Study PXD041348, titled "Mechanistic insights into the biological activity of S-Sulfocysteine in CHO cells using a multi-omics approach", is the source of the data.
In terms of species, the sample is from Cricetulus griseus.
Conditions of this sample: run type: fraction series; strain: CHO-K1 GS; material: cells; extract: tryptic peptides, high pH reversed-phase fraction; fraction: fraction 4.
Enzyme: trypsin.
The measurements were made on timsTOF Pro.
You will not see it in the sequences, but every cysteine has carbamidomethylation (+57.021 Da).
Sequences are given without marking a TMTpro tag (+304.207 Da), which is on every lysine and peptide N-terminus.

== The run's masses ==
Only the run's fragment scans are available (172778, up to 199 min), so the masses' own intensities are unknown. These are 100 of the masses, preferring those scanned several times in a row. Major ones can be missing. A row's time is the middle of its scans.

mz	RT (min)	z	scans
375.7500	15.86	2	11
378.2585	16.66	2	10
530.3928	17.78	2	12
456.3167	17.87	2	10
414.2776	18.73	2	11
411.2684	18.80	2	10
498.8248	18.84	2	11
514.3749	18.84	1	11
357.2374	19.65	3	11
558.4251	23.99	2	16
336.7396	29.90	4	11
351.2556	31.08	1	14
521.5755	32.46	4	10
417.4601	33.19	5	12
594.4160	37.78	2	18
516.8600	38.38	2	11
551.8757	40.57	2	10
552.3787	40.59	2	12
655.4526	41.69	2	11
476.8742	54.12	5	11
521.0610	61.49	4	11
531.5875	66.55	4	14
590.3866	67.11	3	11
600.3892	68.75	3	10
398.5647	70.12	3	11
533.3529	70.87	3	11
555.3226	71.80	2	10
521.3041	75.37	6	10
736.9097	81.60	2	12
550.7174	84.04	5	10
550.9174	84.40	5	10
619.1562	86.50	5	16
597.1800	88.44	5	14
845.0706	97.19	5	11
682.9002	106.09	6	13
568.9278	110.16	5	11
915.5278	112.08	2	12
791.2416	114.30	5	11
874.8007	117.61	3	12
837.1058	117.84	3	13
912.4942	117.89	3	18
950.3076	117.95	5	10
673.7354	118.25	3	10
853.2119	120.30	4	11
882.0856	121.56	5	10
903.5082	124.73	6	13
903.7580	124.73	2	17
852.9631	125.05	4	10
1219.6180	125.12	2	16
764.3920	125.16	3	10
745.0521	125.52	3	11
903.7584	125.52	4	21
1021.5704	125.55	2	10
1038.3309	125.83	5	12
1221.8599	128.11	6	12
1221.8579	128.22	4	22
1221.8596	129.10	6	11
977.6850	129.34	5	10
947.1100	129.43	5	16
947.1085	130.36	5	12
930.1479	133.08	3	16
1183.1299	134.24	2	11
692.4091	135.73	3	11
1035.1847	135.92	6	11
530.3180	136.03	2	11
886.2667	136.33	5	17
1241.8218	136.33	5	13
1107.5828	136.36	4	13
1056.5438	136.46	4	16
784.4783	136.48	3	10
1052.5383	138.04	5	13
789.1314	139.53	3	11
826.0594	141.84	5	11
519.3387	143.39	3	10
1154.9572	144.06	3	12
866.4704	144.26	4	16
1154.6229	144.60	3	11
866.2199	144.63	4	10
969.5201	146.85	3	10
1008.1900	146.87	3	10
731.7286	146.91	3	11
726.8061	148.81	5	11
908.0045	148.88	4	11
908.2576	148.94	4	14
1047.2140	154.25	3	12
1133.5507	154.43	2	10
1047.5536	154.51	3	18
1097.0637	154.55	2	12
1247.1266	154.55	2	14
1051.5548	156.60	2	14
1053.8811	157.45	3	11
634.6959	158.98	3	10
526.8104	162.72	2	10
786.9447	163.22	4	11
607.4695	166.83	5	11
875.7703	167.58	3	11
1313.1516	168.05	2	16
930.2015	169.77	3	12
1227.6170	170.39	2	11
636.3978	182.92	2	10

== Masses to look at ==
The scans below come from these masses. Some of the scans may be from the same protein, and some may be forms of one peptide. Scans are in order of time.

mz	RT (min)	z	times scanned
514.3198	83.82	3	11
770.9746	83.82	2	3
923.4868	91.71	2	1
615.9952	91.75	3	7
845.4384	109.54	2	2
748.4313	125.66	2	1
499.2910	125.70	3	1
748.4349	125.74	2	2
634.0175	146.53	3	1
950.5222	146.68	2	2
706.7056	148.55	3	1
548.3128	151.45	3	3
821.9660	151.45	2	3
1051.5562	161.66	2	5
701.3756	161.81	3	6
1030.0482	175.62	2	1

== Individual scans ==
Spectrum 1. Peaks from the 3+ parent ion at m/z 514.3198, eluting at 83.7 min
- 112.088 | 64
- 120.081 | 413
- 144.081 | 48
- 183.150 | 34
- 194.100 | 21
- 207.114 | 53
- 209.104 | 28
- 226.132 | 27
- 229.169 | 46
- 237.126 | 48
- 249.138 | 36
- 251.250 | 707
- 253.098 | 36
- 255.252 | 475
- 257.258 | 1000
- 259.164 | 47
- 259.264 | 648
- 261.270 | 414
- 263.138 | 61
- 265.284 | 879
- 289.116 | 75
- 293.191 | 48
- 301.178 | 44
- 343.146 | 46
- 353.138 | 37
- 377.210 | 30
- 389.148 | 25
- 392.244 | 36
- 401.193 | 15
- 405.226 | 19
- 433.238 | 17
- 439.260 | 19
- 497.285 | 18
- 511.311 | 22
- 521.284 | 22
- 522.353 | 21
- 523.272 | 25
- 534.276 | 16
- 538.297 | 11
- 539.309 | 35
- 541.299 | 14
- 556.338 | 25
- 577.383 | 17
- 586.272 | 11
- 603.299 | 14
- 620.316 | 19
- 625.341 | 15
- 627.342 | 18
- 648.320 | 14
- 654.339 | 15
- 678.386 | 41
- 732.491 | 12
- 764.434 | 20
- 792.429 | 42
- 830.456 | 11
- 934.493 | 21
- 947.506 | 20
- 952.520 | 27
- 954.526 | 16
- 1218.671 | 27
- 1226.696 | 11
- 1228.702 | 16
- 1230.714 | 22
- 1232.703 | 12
Matched peaks: 522.353 is y2; 732.491 is y4; 392.244 is b1; 539.309 is b2; 405.226 is b4^2+; 678.386 is b3-17; 792.429 is b4-17; 511.311 is a2; 120.081 is Imm-F
Sequences that fit:
1. SFRNPLAK [fairly confident]
Protein: phosphopyruvate hydratase (LOC113830659, A0A9J7JD91)

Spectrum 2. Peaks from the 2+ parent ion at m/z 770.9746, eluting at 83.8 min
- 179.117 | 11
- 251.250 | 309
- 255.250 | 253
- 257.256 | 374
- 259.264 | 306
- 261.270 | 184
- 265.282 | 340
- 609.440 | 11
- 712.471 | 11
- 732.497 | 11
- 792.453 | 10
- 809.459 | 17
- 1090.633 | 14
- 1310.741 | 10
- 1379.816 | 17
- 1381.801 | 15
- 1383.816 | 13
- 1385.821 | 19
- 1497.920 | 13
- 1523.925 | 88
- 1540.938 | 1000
Matched peaks: 732.497 is y4; 809.459 is b4; 1090.633 is b7; 1540.938 is prec
Sequences that fit:
1. SFRNPLAK [fairly confident]
Protein: phosphopyruvate hydratase (LOC113830659, A0A9J7JD91)

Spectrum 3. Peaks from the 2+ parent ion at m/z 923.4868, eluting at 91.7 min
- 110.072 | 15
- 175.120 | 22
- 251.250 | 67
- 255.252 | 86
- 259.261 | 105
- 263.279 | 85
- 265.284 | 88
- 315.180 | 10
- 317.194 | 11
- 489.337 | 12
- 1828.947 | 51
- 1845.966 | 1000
Matched peaks: 175.120 is y1; 489.337 is b2; 1845.966 is prec; 110.072 is Imm-H
Sequences that fit:
1. LAQSNGWGVMVSHR [tentative]
Protein: phosphopyruvate hydratase (LOC113830659, A0A9J7JD91), if the peptide is right

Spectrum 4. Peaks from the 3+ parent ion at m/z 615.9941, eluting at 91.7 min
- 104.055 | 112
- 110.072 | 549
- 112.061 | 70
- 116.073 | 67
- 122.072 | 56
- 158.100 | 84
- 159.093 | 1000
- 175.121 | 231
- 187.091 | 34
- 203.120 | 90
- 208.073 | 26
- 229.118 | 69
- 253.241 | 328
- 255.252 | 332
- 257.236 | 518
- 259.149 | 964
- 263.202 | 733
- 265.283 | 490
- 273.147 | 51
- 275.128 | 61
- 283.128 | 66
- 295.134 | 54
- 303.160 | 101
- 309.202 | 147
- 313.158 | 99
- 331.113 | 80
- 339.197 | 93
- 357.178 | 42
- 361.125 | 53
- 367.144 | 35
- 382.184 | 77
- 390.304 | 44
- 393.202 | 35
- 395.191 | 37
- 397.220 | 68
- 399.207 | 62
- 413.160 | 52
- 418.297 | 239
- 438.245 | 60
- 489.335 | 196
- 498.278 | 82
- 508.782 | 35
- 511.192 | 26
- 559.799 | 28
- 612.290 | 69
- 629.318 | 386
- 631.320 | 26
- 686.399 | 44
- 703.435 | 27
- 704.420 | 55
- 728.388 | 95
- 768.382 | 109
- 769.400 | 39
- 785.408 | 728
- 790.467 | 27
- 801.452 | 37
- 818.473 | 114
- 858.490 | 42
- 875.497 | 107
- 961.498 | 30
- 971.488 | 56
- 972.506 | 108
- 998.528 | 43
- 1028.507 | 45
Matched peaks: 175.121 is y1; 399.207 is y3; 498.278 is y4; 629.318 is y5; 728.388 is y6; 785.408 is y7; 393.202 is y7^2+; 971.488 is y8; 1028.507 is y9; 418.297 is b1; 489.335 is b2; 704.420 is b4; 818.473 is b5; 875.497 is b6; 382.184 is y3-17; 612.290 is y5-17; 768.382 is y7-17; 801.452 is b5-17; 390.304 is a1; 104.055 is Imm-M; 110.072 is Imm-H; 159.093 is Imm-W
Sequences that fit:
1. LAQSNGWGVMVSHR [confident]
Protein: phosphopyruvate hydratase (LOC113830659, A0A9J7JD91)

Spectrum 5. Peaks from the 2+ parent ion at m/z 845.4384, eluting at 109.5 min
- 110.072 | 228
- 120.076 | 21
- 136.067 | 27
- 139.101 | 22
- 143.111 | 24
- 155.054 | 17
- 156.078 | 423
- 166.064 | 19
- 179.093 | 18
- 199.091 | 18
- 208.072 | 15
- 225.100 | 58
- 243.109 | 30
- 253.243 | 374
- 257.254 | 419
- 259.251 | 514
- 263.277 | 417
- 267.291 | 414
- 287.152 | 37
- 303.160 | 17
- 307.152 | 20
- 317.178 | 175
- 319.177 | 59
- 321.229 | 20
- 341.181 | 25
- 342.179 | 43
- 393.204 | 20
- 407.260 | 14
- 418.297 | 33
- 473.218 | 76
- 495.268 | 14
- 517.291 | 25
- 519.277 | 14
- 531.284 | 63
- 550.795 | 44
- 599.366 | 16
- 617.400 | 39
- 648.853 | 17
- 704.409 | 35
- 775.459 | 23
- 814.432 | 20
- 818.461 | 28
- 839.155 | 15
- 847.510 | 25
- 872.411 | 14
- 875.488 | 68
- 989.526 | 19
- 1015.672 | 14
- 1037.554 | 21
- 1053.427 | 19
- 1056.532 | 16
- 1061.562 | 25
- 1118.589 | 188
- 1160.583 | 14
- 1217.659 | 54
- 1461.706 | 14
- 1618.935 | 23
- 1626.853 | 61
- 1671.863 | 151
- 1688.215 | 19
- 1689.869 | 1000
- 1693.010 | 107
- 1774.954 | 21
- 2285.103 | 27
Against scan 4, the neutral mass is about 156.10 Da lighter. Shared peaks include that scan's b1, b5 and b6. Shifted by that mass: that scan's y3 to 243.109 (y2 here), y4 to 342.179 (y3 here), y5 to 473.218 (y4 here), y9 to 872.411 (y8 here).
Matched peaks: 156.078 is y1; 243.109 is y2; 342.179 is y3; 473.218 is y4; 872.411 is y8; 418.297 is b1; 617.400 is b3; 818.461 is b5; 875.488 is b6; 1061.562 is b7; 1118.589 is b8; 1217.659 is b9; 225.100 is y2-18; 1689.869 is prec; 110.072 is Imm-H
Sequences that fit:
1. LAQSNGWGVMVSH [confident]
Protein: phosphopyruvate hydratase (LOC113830659, A0A9J7JD91)

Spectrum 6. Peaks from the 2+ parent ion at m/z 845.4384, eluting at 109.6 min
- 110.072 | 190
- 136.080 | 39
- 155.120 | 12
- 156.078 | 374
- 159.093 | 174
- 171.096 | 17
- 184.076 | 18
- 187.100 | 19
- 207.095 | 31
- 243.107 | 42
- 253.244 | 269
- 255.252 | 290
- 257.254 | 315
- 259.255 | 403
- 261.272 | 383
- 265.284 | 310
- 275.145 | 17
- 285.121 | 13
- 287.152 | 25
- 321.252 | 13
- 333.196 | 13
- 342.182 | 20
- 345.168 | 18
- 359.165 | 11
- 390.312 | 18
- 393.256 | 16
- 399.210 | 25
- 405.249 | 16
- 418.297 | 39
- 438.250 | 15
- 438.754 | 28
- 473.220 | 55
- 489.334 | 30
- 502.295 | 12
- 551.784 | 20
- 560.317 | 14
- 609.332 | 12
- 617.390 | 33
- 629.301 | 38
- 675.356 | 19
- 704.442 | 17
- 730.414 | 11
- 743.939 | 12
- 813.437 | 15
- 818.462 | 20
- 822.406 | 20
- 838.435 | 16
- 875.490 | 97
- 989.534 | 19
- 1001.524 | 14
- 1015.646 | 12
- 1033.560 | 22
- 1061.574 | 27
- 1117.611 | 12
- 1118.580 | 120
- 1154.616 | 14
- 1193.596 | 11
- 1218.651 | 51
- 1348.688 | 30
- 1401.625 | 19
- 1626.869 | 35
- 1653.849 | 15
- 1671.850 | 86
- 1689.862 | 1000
The same precursor as scan 5 and at about the same time. Shared peaks include scan 5's b5, b6, b7, b8, y1, y2, y3 and y4.
Matched peaks: 156.078 is y1; 243.107 is y2; 342.182 is y3; 473.220 is y4; 629.301 is y6; 418.297 is b1; 489.334 is b2; 617.390 is b3; 818.462 is b5; 875.490 is b6; 1061.574 is b7; 1118.580 is b8; 1348.688 is b10; 1689.862 is prec; 110.072 is Imm-H; 159.093 is Imm-W
Sequences that fit:
1. LAQSNGWGVMVSH [confident]
Protein: phosphopyruvate hydratase (LOC113830659, A0A9J7JD91)

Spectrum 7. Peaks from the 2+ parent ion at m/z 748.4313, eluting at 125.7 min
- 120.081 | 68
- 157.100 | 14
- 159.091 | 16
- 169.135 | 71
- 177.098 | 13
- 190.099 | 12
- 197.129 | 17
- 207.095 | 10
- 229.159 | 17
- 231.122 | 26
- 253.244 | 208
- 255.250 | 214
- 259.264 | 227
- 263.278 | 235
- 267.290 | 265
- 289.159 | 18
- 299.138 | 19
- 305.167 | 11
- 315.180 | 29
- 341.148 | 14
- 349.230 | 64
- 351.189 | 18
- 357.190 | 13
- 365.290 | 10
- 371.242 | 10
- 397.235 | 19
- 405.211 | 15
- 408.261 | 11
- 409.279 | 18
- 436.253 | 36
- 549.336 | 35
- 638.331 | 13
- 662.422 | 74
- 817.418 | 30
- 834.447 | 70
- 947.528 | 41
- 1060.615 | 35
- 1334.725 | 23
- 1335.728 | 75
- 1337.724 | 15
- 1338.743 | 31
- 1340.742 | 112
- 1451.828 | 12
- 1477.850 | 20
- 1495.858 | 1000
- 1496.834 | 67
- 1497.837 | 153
Matched peaks: 638.331 is y6; 834.447 is y8; 947.528 is y9; 1060.615 is y10; 436.253 is b1; 549.336 is b2; 662.422 is b3; 817.418 is y8-17; 408.261 is a1; 1495.858 is prec; 120.081 is Imm-F
Sequences that fit:
1. MILPVGASTFR [leaning]
Protein: phosphopyruvate hydratase (LOC113830659, A0A9J7JD91), if the peptide is right

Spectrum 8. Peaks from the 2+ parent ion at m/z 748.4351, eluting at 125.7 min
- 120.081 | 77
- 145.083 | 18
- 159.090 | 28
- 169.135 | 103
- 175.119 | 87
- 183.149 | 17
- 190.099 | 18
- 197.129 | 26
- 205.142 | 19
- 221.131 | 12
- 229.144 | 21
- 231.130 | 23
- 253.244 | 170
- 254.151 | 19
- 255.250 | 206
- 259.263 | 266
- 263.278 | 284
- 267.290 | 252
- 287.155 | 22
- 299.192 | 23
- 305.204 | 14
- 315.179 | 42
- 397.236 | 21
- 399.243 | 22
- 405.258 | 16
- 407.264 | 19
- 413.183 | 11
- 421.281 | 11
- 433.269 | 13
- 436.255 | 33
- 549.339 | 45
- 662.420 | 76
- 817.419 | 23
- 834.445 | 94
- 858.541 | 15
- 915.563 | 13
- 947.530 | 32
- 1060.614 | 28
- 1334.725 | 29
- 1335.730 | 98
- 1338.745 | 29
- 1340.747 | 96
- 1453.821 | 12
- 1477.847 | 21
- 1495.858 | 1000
Matched peaks: 175.119 is y1; 834.445 is y8; 947.530 is y9; 1060.614 is y10; 436.255 is b1; 549.339 is b2; 662.420 is b3; 858.541 is b5; 915.563 is b6; 817.419 is y8-17; 1495.858 is prec; 120.081 is Imm-F
Sequences that fit:
1. MILPVGASTFR [fairly confident]
Protein: phosphopyruvate hydratase (LOC113830659, A0A9J7JD91)

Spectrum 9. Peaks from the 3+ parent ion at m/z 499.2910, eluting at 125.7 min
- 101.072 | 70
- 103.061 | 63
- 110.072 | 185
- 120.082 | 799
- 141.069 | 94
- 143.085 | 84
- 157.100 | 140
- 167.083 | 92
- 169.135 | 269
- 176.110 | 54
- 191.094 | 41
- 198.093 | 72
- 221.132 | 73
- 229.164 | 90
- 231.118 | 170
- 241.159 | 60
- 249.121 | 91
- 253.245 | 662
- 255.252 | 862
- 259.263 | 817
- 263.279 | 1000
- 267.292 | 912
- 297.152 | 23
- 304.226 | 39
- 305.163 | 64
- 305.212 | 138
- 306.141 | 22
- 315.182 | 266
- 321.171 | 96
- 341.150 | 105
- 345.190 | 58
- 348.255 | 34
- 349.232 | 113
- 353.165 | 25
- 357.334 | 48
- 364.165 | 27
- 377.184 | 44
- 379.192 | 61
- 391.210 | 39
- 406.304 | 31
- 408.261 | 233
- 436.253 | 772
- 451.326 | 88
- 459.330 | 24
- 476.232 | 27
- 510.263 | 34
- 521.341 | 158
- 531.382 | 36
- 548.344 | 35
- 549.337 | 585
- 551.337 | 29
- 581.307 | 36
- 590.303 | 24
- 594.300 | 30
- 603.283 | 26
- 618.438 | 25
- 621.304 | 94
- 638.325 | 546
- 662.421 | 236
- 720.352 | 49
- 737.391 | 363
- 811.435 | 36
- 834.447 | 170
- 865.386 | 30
The same neutral mass as scan 8, in a different charge state and at about the same time. Shared peaks include scan 8's b1, b2, b3 and y8.
Matched peaks: 510.263 is y4; 581.307 is y5; 638.325 is y6; 737.391 is y7; 834.447 is y8; 436.253 is b1; 549.337 is b2; 662.421 is b3; 305.163 is y2-17; 621.304 is y6-17; 408.261 is a1; 521.341 is a2; 120.082 is Imm-F; 305.212 is cleaved tag
Sequences that fit:
1. MILPVGASTFR [confident]
Protein: phosphopyruvate hydratase (LOC113830659, A0A9J7JD91)

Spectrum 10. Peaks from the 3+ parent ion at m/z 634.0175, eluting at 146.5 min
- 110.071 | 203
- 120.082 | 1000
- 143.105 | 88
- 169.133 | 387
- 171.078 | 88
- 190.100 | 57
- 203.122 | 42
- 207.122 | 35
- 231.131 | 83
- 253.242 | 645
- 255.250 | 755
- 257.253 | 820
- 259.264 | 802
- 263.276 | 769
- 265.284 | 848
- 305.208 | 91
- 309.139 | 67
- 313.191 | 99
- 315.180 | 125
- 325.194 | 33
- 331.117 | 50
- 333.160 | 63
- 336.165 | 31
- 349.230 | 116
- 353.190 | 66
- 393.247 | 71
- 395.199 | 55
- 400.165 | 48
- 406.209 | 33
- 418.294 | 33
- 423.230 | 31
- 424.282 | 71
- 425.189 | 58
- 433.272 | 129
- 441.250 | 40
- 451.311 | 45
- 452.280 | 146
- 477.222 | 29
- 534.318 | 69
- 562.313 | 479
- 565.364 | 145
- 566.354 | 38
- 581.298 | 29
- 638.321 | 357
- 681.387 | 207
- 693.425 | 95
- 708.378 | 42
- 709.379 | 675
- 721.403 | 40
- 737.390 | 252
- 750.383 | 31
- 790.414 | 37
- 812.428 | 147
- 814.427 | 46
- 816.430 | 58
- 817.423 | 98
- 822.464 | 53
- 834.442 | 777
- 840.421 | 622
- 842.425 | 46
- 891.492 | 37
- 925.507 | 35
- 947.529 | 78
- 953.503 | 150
Relative to scan 8, the neutral mass is about 404.18 Da heavier. Shared peaks include that scan's y8 and y9. Shifted by that mass: that scan's b1 to 840.421 (b4 here), b2 to 953.503 (b5 here).
Matched peaks: 423.230 is y3; 581.298 is y5; 638.321 is y6; 737.390 is y7; 834.442 is y8; 947.529 is y9; 433.272 is b1; 562.313 is b2; 709.379 is b3; 840.421 is b4; 953.503 is b5; 406.209 is y3-17; 816.430 is y8-18; 817.423 is y8-17; 534.318 is a2; 681.387 is a3; 812.428 is a4; 925.507 is a5; 120.082 is Imm-F
Sequences that fit:
1. QEFMILPVGASTFR [confident]
Protein: phosphopyruvate hydratase (LOC113830659, A0A9J7JD91)

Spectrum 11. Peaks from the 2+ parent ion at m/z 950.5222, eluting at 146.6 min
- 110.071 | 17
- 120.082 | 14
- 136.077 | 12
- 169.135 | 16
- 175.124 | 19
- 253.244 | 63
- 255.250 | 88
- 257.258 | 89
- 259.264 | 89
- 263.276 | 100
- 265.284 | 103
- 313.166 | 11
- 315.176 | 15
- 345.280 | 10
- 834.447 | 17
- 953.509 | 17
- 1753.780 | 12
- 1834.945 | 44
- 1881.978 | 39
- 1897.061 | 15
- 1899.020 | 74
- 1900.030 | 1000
Matched peaks: 834.447 is y8; 953.509 is b5; 1900.030 is prec; 120.082 is Imm-F
Sequences that fit:
1. QEFMILPVGASTFR [tentative]
Protein: phosphopyruvate hydratase (LOC113830659, A0A9J7JD91), if the peptide is right

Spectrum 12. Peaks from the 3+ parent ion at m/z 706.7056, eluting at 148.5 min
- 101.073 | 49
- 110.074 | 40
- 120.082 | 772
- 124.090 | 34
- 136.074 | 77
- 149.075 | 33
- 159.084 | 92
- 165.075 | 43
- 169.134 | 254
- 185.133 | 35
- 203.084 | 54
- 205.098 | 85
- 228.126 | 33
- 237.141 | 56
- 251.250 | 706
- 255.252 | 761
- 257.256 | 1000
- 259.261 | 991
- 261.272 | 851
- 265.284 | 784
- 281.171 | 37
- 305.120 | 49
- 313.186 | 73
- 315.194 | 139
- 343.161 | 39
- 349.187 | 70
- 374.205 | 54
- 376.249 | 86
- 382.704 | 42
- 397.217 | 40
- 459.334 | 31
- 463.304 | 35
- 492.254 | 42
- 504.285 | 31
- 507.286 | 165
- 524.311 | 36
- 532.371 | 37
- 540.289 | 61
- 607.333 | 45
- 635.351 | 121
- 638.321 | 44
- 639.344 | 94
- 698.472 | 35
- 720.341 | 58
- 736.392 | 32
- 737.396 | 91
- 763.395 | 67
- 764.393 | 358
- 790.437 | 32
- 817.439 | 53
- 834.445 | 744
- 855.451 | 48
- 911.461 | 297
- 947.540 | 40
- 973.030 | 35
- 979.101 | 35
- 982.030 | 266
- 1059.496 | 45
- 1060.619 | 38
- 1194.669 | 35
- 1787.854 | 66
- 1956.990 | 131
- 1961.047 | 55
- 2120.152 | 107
Relative to scan 10, this peptide measures about 218.06 Da heavier. The peaks in common include that scan's y6, y7, y8 and y9.
Matched peaks: 638.321 is y6; 737.396 is y7; 834.445 is y8; 947.540 is y9; 1060.619 is y10; 376.249 is b1; 507.286 is b2; 635.351 is b3; 764.393 is b4; 911.461 is b5; 492.254 is y4-18; 120.082 is Imm-F
Sequences that fit:
1. AMQEFM[Oxidation]ILPVGASTFR [confident]
Protein: phosphopyruvate hydratase (LOC113830659, A0A9J7JD91)

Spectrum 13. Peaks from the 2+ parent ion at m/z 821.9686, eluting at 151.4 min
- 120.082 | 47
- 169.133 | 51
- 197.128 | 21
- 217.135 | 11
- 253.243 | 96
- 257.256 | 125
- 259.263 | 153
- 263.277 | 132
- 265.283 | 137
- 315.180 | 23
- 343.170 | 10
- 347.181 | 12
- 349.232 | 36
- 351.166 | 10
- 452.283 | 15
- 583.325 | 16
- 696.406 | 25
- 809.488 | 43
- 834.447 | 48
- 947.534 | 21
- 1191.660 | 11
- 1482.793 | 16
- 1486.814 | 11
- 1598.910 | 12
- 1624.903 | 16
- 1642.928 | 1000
Relative to scan 8, the neutral mass is about 147.07 Da heavier. Shared peaks include scan 8's y8 and y9. Shifted by that mass: scan 8's b1 to 583.325 (b2 here), b2 to 696.406 (b3 here), b3 to 809.488 (b4 here).
Matched peaks: 834.447 is y8; 947.534 is y9; 1191.660 is y11; 452.283 is b1; 583.325 is b2; 696.406 is b3; 809.488 is b4; 1642.928 is prec; 120.082 is Imm-F
Sequences that fit:
1. FMILPVGASTFR [fairly confident]
Protein: phosphopyruvate hydratase (LOC113830659, A0A9J7JD91)

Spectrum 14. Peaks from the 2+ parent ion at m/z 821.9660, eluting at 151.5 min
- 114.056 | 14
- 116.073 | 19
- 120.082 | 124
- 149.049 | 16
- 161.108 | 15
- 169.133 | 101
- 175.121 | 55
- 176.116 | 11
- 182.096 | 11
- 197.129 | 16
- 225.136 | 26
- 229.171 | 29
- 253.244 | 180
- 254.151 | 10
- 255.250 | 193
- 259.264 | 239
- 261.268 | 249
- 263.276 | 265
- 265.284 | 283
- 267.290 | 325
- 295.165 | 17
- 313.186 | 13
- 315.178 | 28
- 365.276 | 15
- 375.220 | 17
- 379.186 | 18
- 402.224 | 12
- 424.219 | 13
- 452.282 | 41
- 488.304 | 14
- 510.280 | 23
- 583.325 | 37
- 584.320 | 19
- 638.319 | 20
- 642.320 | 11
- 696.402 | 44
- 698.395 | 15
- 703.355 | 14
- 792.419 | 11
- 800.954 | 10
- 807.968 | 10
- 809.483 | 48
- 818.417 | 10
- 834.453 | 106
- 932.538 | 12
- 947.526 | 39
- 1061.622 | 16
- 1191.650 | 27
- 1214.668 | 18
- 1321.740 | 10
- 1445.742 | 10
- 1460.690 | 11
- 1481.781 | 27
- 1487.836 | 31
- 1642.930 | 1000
The same precursor as scan 13 and at about the same time. The peaks in common include that scan's b1, b2, b3, b4, y8, y9 and y11.
Matched peaks: 175.121 is y1; 638.319 is y6; 834.453 is y8; 947.526 is y9; 1191.650 is y11; 452.282 is b1; 583.325 is b2; 696.402 is b3; 809.483 is b4; 1321.740 is b10; 1642.930 is prec; 120.082 is Imm-F
Sequences that fit:
1. FMILPVGASTFR [fairly confident]
Protein: phosphopyruvate hydratase (LOC113830659, A0A9J7JD91)

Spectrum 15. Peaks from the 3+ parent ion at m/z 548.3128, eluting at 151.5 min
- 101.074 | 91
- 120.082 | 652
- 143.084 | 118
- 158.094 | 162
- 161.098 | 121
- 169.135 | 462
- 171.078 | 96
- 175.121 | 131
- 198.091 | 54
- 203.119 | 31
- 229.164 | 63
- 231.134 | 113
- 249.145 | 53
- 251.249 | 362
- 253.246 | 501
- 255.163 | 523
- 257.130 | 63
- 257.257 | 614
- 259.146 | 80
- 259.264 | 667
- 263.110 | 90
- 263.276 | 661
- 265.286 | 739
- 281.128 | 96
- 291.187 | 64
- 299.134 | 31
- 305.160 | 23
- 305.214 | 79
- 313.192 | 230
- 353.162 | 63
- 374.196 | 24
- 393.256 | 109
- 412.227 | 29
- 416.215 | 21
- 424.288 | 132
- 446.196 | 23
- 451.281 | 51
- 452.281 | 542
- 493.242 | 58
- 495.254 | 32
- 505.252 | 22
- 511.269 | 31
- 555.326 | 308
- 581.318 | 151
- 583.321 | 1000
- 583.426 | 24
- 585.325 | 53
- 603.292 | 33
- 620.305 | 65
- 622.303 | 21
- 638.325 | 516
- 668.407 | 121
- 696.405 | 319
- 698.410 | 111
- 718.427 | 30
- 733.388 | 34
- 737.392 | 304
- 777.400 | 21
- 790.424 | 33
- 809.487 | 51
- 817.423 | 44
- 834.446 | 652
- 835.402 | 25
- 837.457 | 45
Same neutral mass as scan 14, at another charge and at about the same time. Shared peaks include scan 14's b1, b2, b3, b4, y1, y6 and y8.
Matched peaks: 175.121 is y1; 638.325 is y6; 737.392 is y7; 834.446 is y8; 452.281 is b1; 583.321 is b2; 696.405 is b3; 809.487 is b4; 158.094 is y1-17; 305.160 is y2-17; 493.242 is y4-17; 817.423 is y8-17; 424.288 is a1; 555.326 is a2; 668.407 is a3; 120.082 is Imm-F; 305.214 is cleaved tag
Sequences that fit:
1. FMILPVGASTFR [confident]
Protein: phosphopyruvate hydratase (LOC113830659, A0A9J7JD91)

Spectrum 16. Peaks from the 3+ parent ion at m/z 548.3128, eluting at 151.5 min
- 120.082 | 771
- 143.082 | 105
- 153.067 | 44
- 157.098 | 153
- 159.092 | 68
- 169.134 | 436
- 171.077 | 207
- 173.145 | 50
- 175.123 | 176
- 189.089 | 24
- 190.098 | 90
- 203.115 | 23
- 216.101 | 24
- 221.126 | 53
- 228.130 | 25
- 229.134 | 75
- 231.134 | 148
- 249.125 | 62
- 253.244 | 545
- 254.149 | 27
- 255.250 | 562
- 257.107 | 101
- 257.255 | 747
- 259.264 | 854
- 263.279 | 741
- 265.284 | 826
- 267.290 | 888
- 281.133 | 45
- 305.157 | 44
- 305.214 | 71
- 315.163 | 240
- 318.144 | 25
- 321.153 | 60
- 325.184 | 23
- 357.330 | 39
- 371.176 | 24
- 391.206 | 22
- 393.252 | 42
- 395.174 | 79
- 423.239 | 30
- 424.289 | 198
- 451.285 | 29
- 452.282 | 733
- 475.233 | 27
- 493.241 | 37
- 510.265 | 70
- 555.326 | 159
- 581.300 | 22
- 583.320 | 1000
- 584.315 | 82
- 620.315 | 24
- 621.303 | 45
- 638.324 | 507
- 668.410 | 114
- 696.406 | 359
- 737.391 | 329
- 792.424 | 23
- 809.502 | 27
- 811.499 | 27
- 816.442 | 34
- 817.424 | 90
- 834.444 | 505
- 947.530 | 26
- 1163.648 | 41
Same precursor as scan 15 and at about the same time. The peaks in common include scan 15's b1, b2, b3, y6, y7 and y8.
Matched peaks: 423.239 is y3; 510.265 is y4; 581.300 is y5; 638.324 is y6; 737.391 is y7; 834.444 is y8; 947.530 is y9; 452.282 is b1; 583.320 is b2; 696.406 is b3; 305.157 is y2-17; 203.115 is y3-18^2+; 493.241 is y4-17; 620.315 is y6-18; 621.303 is y6-17; 816.442 is y8-18; 817.424 is y8-17; 424.289 is a1; 555.326 is a2; 668.410 is a3; 254.149 is int. PVG; 315.163 is int. VGAS; 325.184 is int. PVGA; 120.082 is Imm-F; 305.214 is cleaved tag
Sequences that fit:
1. FMILPVGASTFR [confident]
Protein: phosphopyruvate hydratase (LOC113830659, A0A9J7JD91)

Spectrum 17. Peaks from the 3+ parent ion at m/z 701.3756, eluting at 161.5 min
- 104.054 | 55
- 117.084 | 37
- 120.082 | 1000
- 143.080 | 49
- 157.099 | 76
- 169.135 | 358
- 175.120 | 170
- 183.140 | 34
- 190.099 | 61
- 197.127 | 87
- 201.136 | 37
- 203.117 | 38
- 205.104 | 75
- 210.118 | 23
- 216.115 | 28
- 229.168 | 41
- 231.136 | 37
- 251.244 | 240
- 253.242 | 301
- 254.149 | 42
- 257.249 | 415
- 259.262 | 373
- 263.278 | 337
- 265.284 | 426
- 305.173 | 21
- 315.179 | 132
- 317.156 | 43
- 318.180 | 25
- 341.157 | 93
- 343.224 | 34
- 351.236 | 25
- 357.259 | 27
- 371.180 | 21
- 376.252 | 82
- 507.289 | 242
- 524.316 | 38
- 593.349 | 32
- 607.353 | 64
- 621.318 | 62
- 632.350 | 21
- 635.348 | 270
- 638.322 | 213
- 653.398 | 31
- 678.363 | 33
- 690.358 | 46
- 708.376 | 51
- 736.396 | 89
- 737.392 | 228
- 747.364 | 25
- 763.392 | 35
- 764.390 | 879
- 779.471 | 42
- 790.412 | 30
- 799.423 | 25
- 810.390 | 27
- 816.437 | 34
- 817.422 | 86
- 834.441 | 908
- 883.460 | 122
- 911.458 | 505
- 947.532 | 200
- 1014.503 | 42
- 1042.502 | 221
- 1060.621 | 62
Compared with scan 12, this peptide measures about 15.99 Da lighter. Shared peaks include that scan's b3, b4, b5, y6, y7, y8, y9 and y10.
Matched peaks: 175.120 is y1; 638.322 is y6; 737.392 is y7; 834.441 is y8; 947.532 is y9; 1060.621 is y10; 376.252 is b1; 507.289 is b2; 635.348 is b3; 764.390 is b4; 911.458 is b5; 1042.502 is b6; 203.117 is y3-18^2+; 816.437 is y8-18; 817.422 is y8-17; 747.364 is b4-17; 607.353 is a3; 736.396 is a4; 883.460 is a5; 1014.503 is a6; 197.127 is int. PV; 254.149 is int. PVG; 104.054 is Imm-M; 120.082 is Imm-F
Sequences that fit:
1. AMQEFMILPVGASTFR [confident]
Protein: phosphopyruvate hydratase (LOC113830659, A0A9J7JD91)

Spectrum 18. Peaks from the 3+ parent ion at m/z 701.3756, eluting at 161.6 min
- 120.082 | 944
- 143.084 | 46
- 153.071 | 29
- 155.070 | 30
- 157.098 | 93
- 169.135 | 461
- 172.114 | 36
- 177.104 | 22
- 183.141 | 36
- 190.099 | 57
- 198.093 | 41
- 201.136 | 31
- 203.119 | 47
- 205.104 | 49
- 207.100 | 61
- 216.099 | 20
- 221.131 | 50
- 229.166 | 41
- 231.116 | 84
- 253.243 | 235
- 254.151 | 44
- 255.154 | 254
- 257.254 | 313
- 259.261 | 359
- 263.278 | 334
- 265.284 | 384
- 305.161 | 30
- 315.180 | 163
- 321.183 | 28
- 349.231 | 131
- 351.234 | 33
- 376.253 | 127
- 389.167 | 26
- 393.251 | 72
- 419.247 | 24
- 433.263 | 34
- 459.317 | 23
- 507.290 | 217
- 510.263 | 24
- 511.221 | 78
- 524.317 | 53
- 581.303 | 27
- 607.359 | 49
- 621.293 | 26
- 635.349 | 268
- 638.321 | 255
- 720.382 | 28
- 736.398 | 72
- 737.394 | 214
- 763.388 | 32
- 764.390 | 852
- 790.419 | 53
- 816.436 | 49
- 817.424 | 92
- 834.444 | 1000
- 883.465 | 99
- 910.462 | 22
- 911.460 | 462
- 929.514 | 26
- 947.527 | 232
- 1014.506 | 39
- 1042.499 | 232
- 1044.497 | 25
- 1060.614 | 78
The same precursor as scan 17 and at about the same time. The peaks in common include that scan's b4, b5, b6, y6, y7, y8, y9 and y10.
Matched peaks: 510.263 is y4; 581.303 is y5; 638.321 is y6; 737.394 is y7; 834.444 is y8; 947.527 is y9; 1060.614 is y10; 376.253 is b1; 507.290 is b2; 635.349 is b3; 764.390 is b4; 911.460 is b5; 1042.499 is b6; 305.161 is y2-17; 621.293 is y6-17; 816.436 is y8-18; 817.424 is y8-17; 929.514 is y9-18; 607.359 is a3; 736.398 is a4; 883.465 is a5; 1014.506 is a6; 157.098 is int. VG; 216.099 is int. GAS; 254.151 is int. PVG; 120.082 is Imm-F
Sequences that fit:
1. AMQEFMILPVGASTFR [confident]
Protein: phosphopyruvate hydratase (LOC113830659, A0A9J7JD91)

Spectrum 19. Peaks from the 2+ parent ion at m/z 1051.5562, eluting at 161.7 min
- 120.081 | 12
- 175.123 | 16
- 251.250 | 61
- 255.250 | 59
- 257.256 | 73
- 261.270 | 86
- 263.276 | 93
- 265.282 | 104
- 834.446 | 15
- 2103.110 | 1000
Matched peaks: 834.446 is y8; 120.081 is Imm-F
Sequences that fit:
1. AMQEFMILPVGASTFR [tentative]
Protein: phosphopyruvate hydratase (LOC113830659, A0A9J7JD91), if the peptide is right

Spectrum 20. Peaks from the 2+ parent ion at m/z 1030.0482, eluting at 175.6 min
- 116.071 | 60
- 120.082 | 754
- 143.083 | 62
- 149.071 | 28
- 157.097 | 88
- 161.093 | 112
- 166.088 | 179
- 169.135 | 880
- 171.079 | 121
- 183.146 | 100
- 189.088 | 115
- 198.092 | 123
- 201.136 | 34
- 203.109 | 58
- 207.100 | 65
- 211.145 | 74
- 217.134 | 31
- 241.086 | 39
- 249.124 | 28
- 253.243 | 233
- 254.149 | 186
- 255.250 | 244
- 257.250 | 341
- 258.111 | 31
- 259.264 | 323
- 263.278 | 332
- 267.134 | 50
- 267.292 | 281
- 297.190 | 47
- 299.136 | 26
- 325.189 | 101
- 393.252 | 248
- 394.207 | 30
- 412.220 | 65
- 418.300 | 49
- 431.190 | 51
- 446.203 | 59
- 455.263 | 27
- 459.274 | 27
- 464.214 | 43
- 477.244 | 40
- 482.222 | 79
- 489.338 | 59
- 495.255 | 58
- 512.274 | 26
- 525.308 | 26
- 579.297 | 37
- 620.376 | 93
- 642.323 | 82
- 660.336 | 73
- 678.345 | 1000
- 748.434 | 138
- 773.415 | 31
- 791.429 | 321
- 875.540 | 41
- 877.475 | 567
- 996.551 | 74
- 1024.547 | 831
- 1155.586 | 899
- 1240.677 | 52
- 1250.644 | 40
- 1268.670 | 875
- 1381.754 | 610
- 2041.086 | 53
Matched peaks: 166.088 is y1; 267.134 is y2; 482.222 is y5; 678.345 is y7; 791.429 is y8; 418.300 is b1; 489.338 is b2; 620.376 is b3; 748.434 is b4; 877.475 is b5; 1024.547 is b6; 1155.586 is b7; 1268.670 is b8; 1381.754 is b9; 249.124 is y2-18; 464.214 is y5-18; 660.336 is y7-18; 773.415 is y8-18; 996.551 is a6; 1240.677 is a8; 157.097 is int. VG; 161.093 is int. ST-28; 189.088 is int. ST; 211.145 is int. LP; 254.149 is int. PVG; 325.189 is int. PVGA; 412.220 is int. PVGAS; 120.082 is Imm-F
Sequences that fit:
1. LAMQEFMILPVGASTF [confident]
Protein: phosphopyruvate hydratase (LOC113830659, A0A9J7JD91)

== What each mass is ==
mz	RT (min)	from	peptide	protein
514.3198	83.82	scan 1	SFRNPLAK	phosphopyruvate hydratase (A0A9J7JD91)
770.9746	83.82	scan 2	SFRNPLAK	phosphopyruvate hydratase (A0A9J7JD91)
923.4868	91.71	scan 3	LAQSNGWGVMVSHR (uncertain)	phosphopyruvate hydratase (A0A9J7JD91), if the peptide is right
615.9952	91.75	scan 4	LAQSNGWGVMVSHR	phosphopyruvate hydratase (A0A9J7JD91)
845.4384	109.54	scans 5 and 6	LAQSNGWGVMVSH	phosphopyruvate hydratase (A0A9J7JD91)
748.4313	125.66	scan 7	MILPVGASTFR (uncertain)	phosphopyruvate hydratase (A0A9J7JD91), if the peptide is right
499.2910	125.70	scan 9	MILPVGASTFR	phosphopyruvate hydratase (A0A9J7JD91)
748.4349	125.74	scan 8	MILPVGASTFR	phosphopyruvate hydratase (A0A9J7JD91)
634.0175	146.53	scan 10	QEFMILPVGASTFR	phosphopyruvate hydratase (A0A9J7JD91)
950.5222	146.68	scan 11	QEFMILPVGASTFR (uncertain)	phosphopyruvate hydratase (A0A9J7JD91), if the peptide is right
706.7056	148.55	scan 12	AMQEFM[Oxidation]ILPVGASTFR	phosphopyruvate hydratase (A0A9J7JD91)
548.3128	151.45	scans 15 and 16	FMILPVGASTFR	phosphopyruvate hydratase (A0A9J7JD91)
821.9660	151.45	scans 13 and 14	FMILPVGASTFR	phosphopyruvate hydratase (A0A9J7JD91)
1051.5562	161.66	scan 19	AMQEFMILPVGASTFR (uncertain)	phosphopyruvate hydratase (A0A9J7JD91), if the peptide is right
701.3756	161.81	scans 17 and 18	AMQEFMILPVGASTFR	phosphopyruvate hydratase (A0A9J7JD91)
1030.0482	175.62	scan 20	LAMQEFMILPVGASTF	phosphopyruvate hydratase (A0A9J7JD91)

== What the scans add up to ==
- Scans 1, 2, 4, 5, 6, 8, 9, 10, 12, 13, 14, 15, 16, 17, 18 and 20: 8 peptides of phosphopyruvate hydratase (LOC113830659, A0A9J7JD91). These scans cover residues 163-179, 359-372 and 427-434 of its 434 residues. Scans 3, 7, 11 and 19 may belong here too.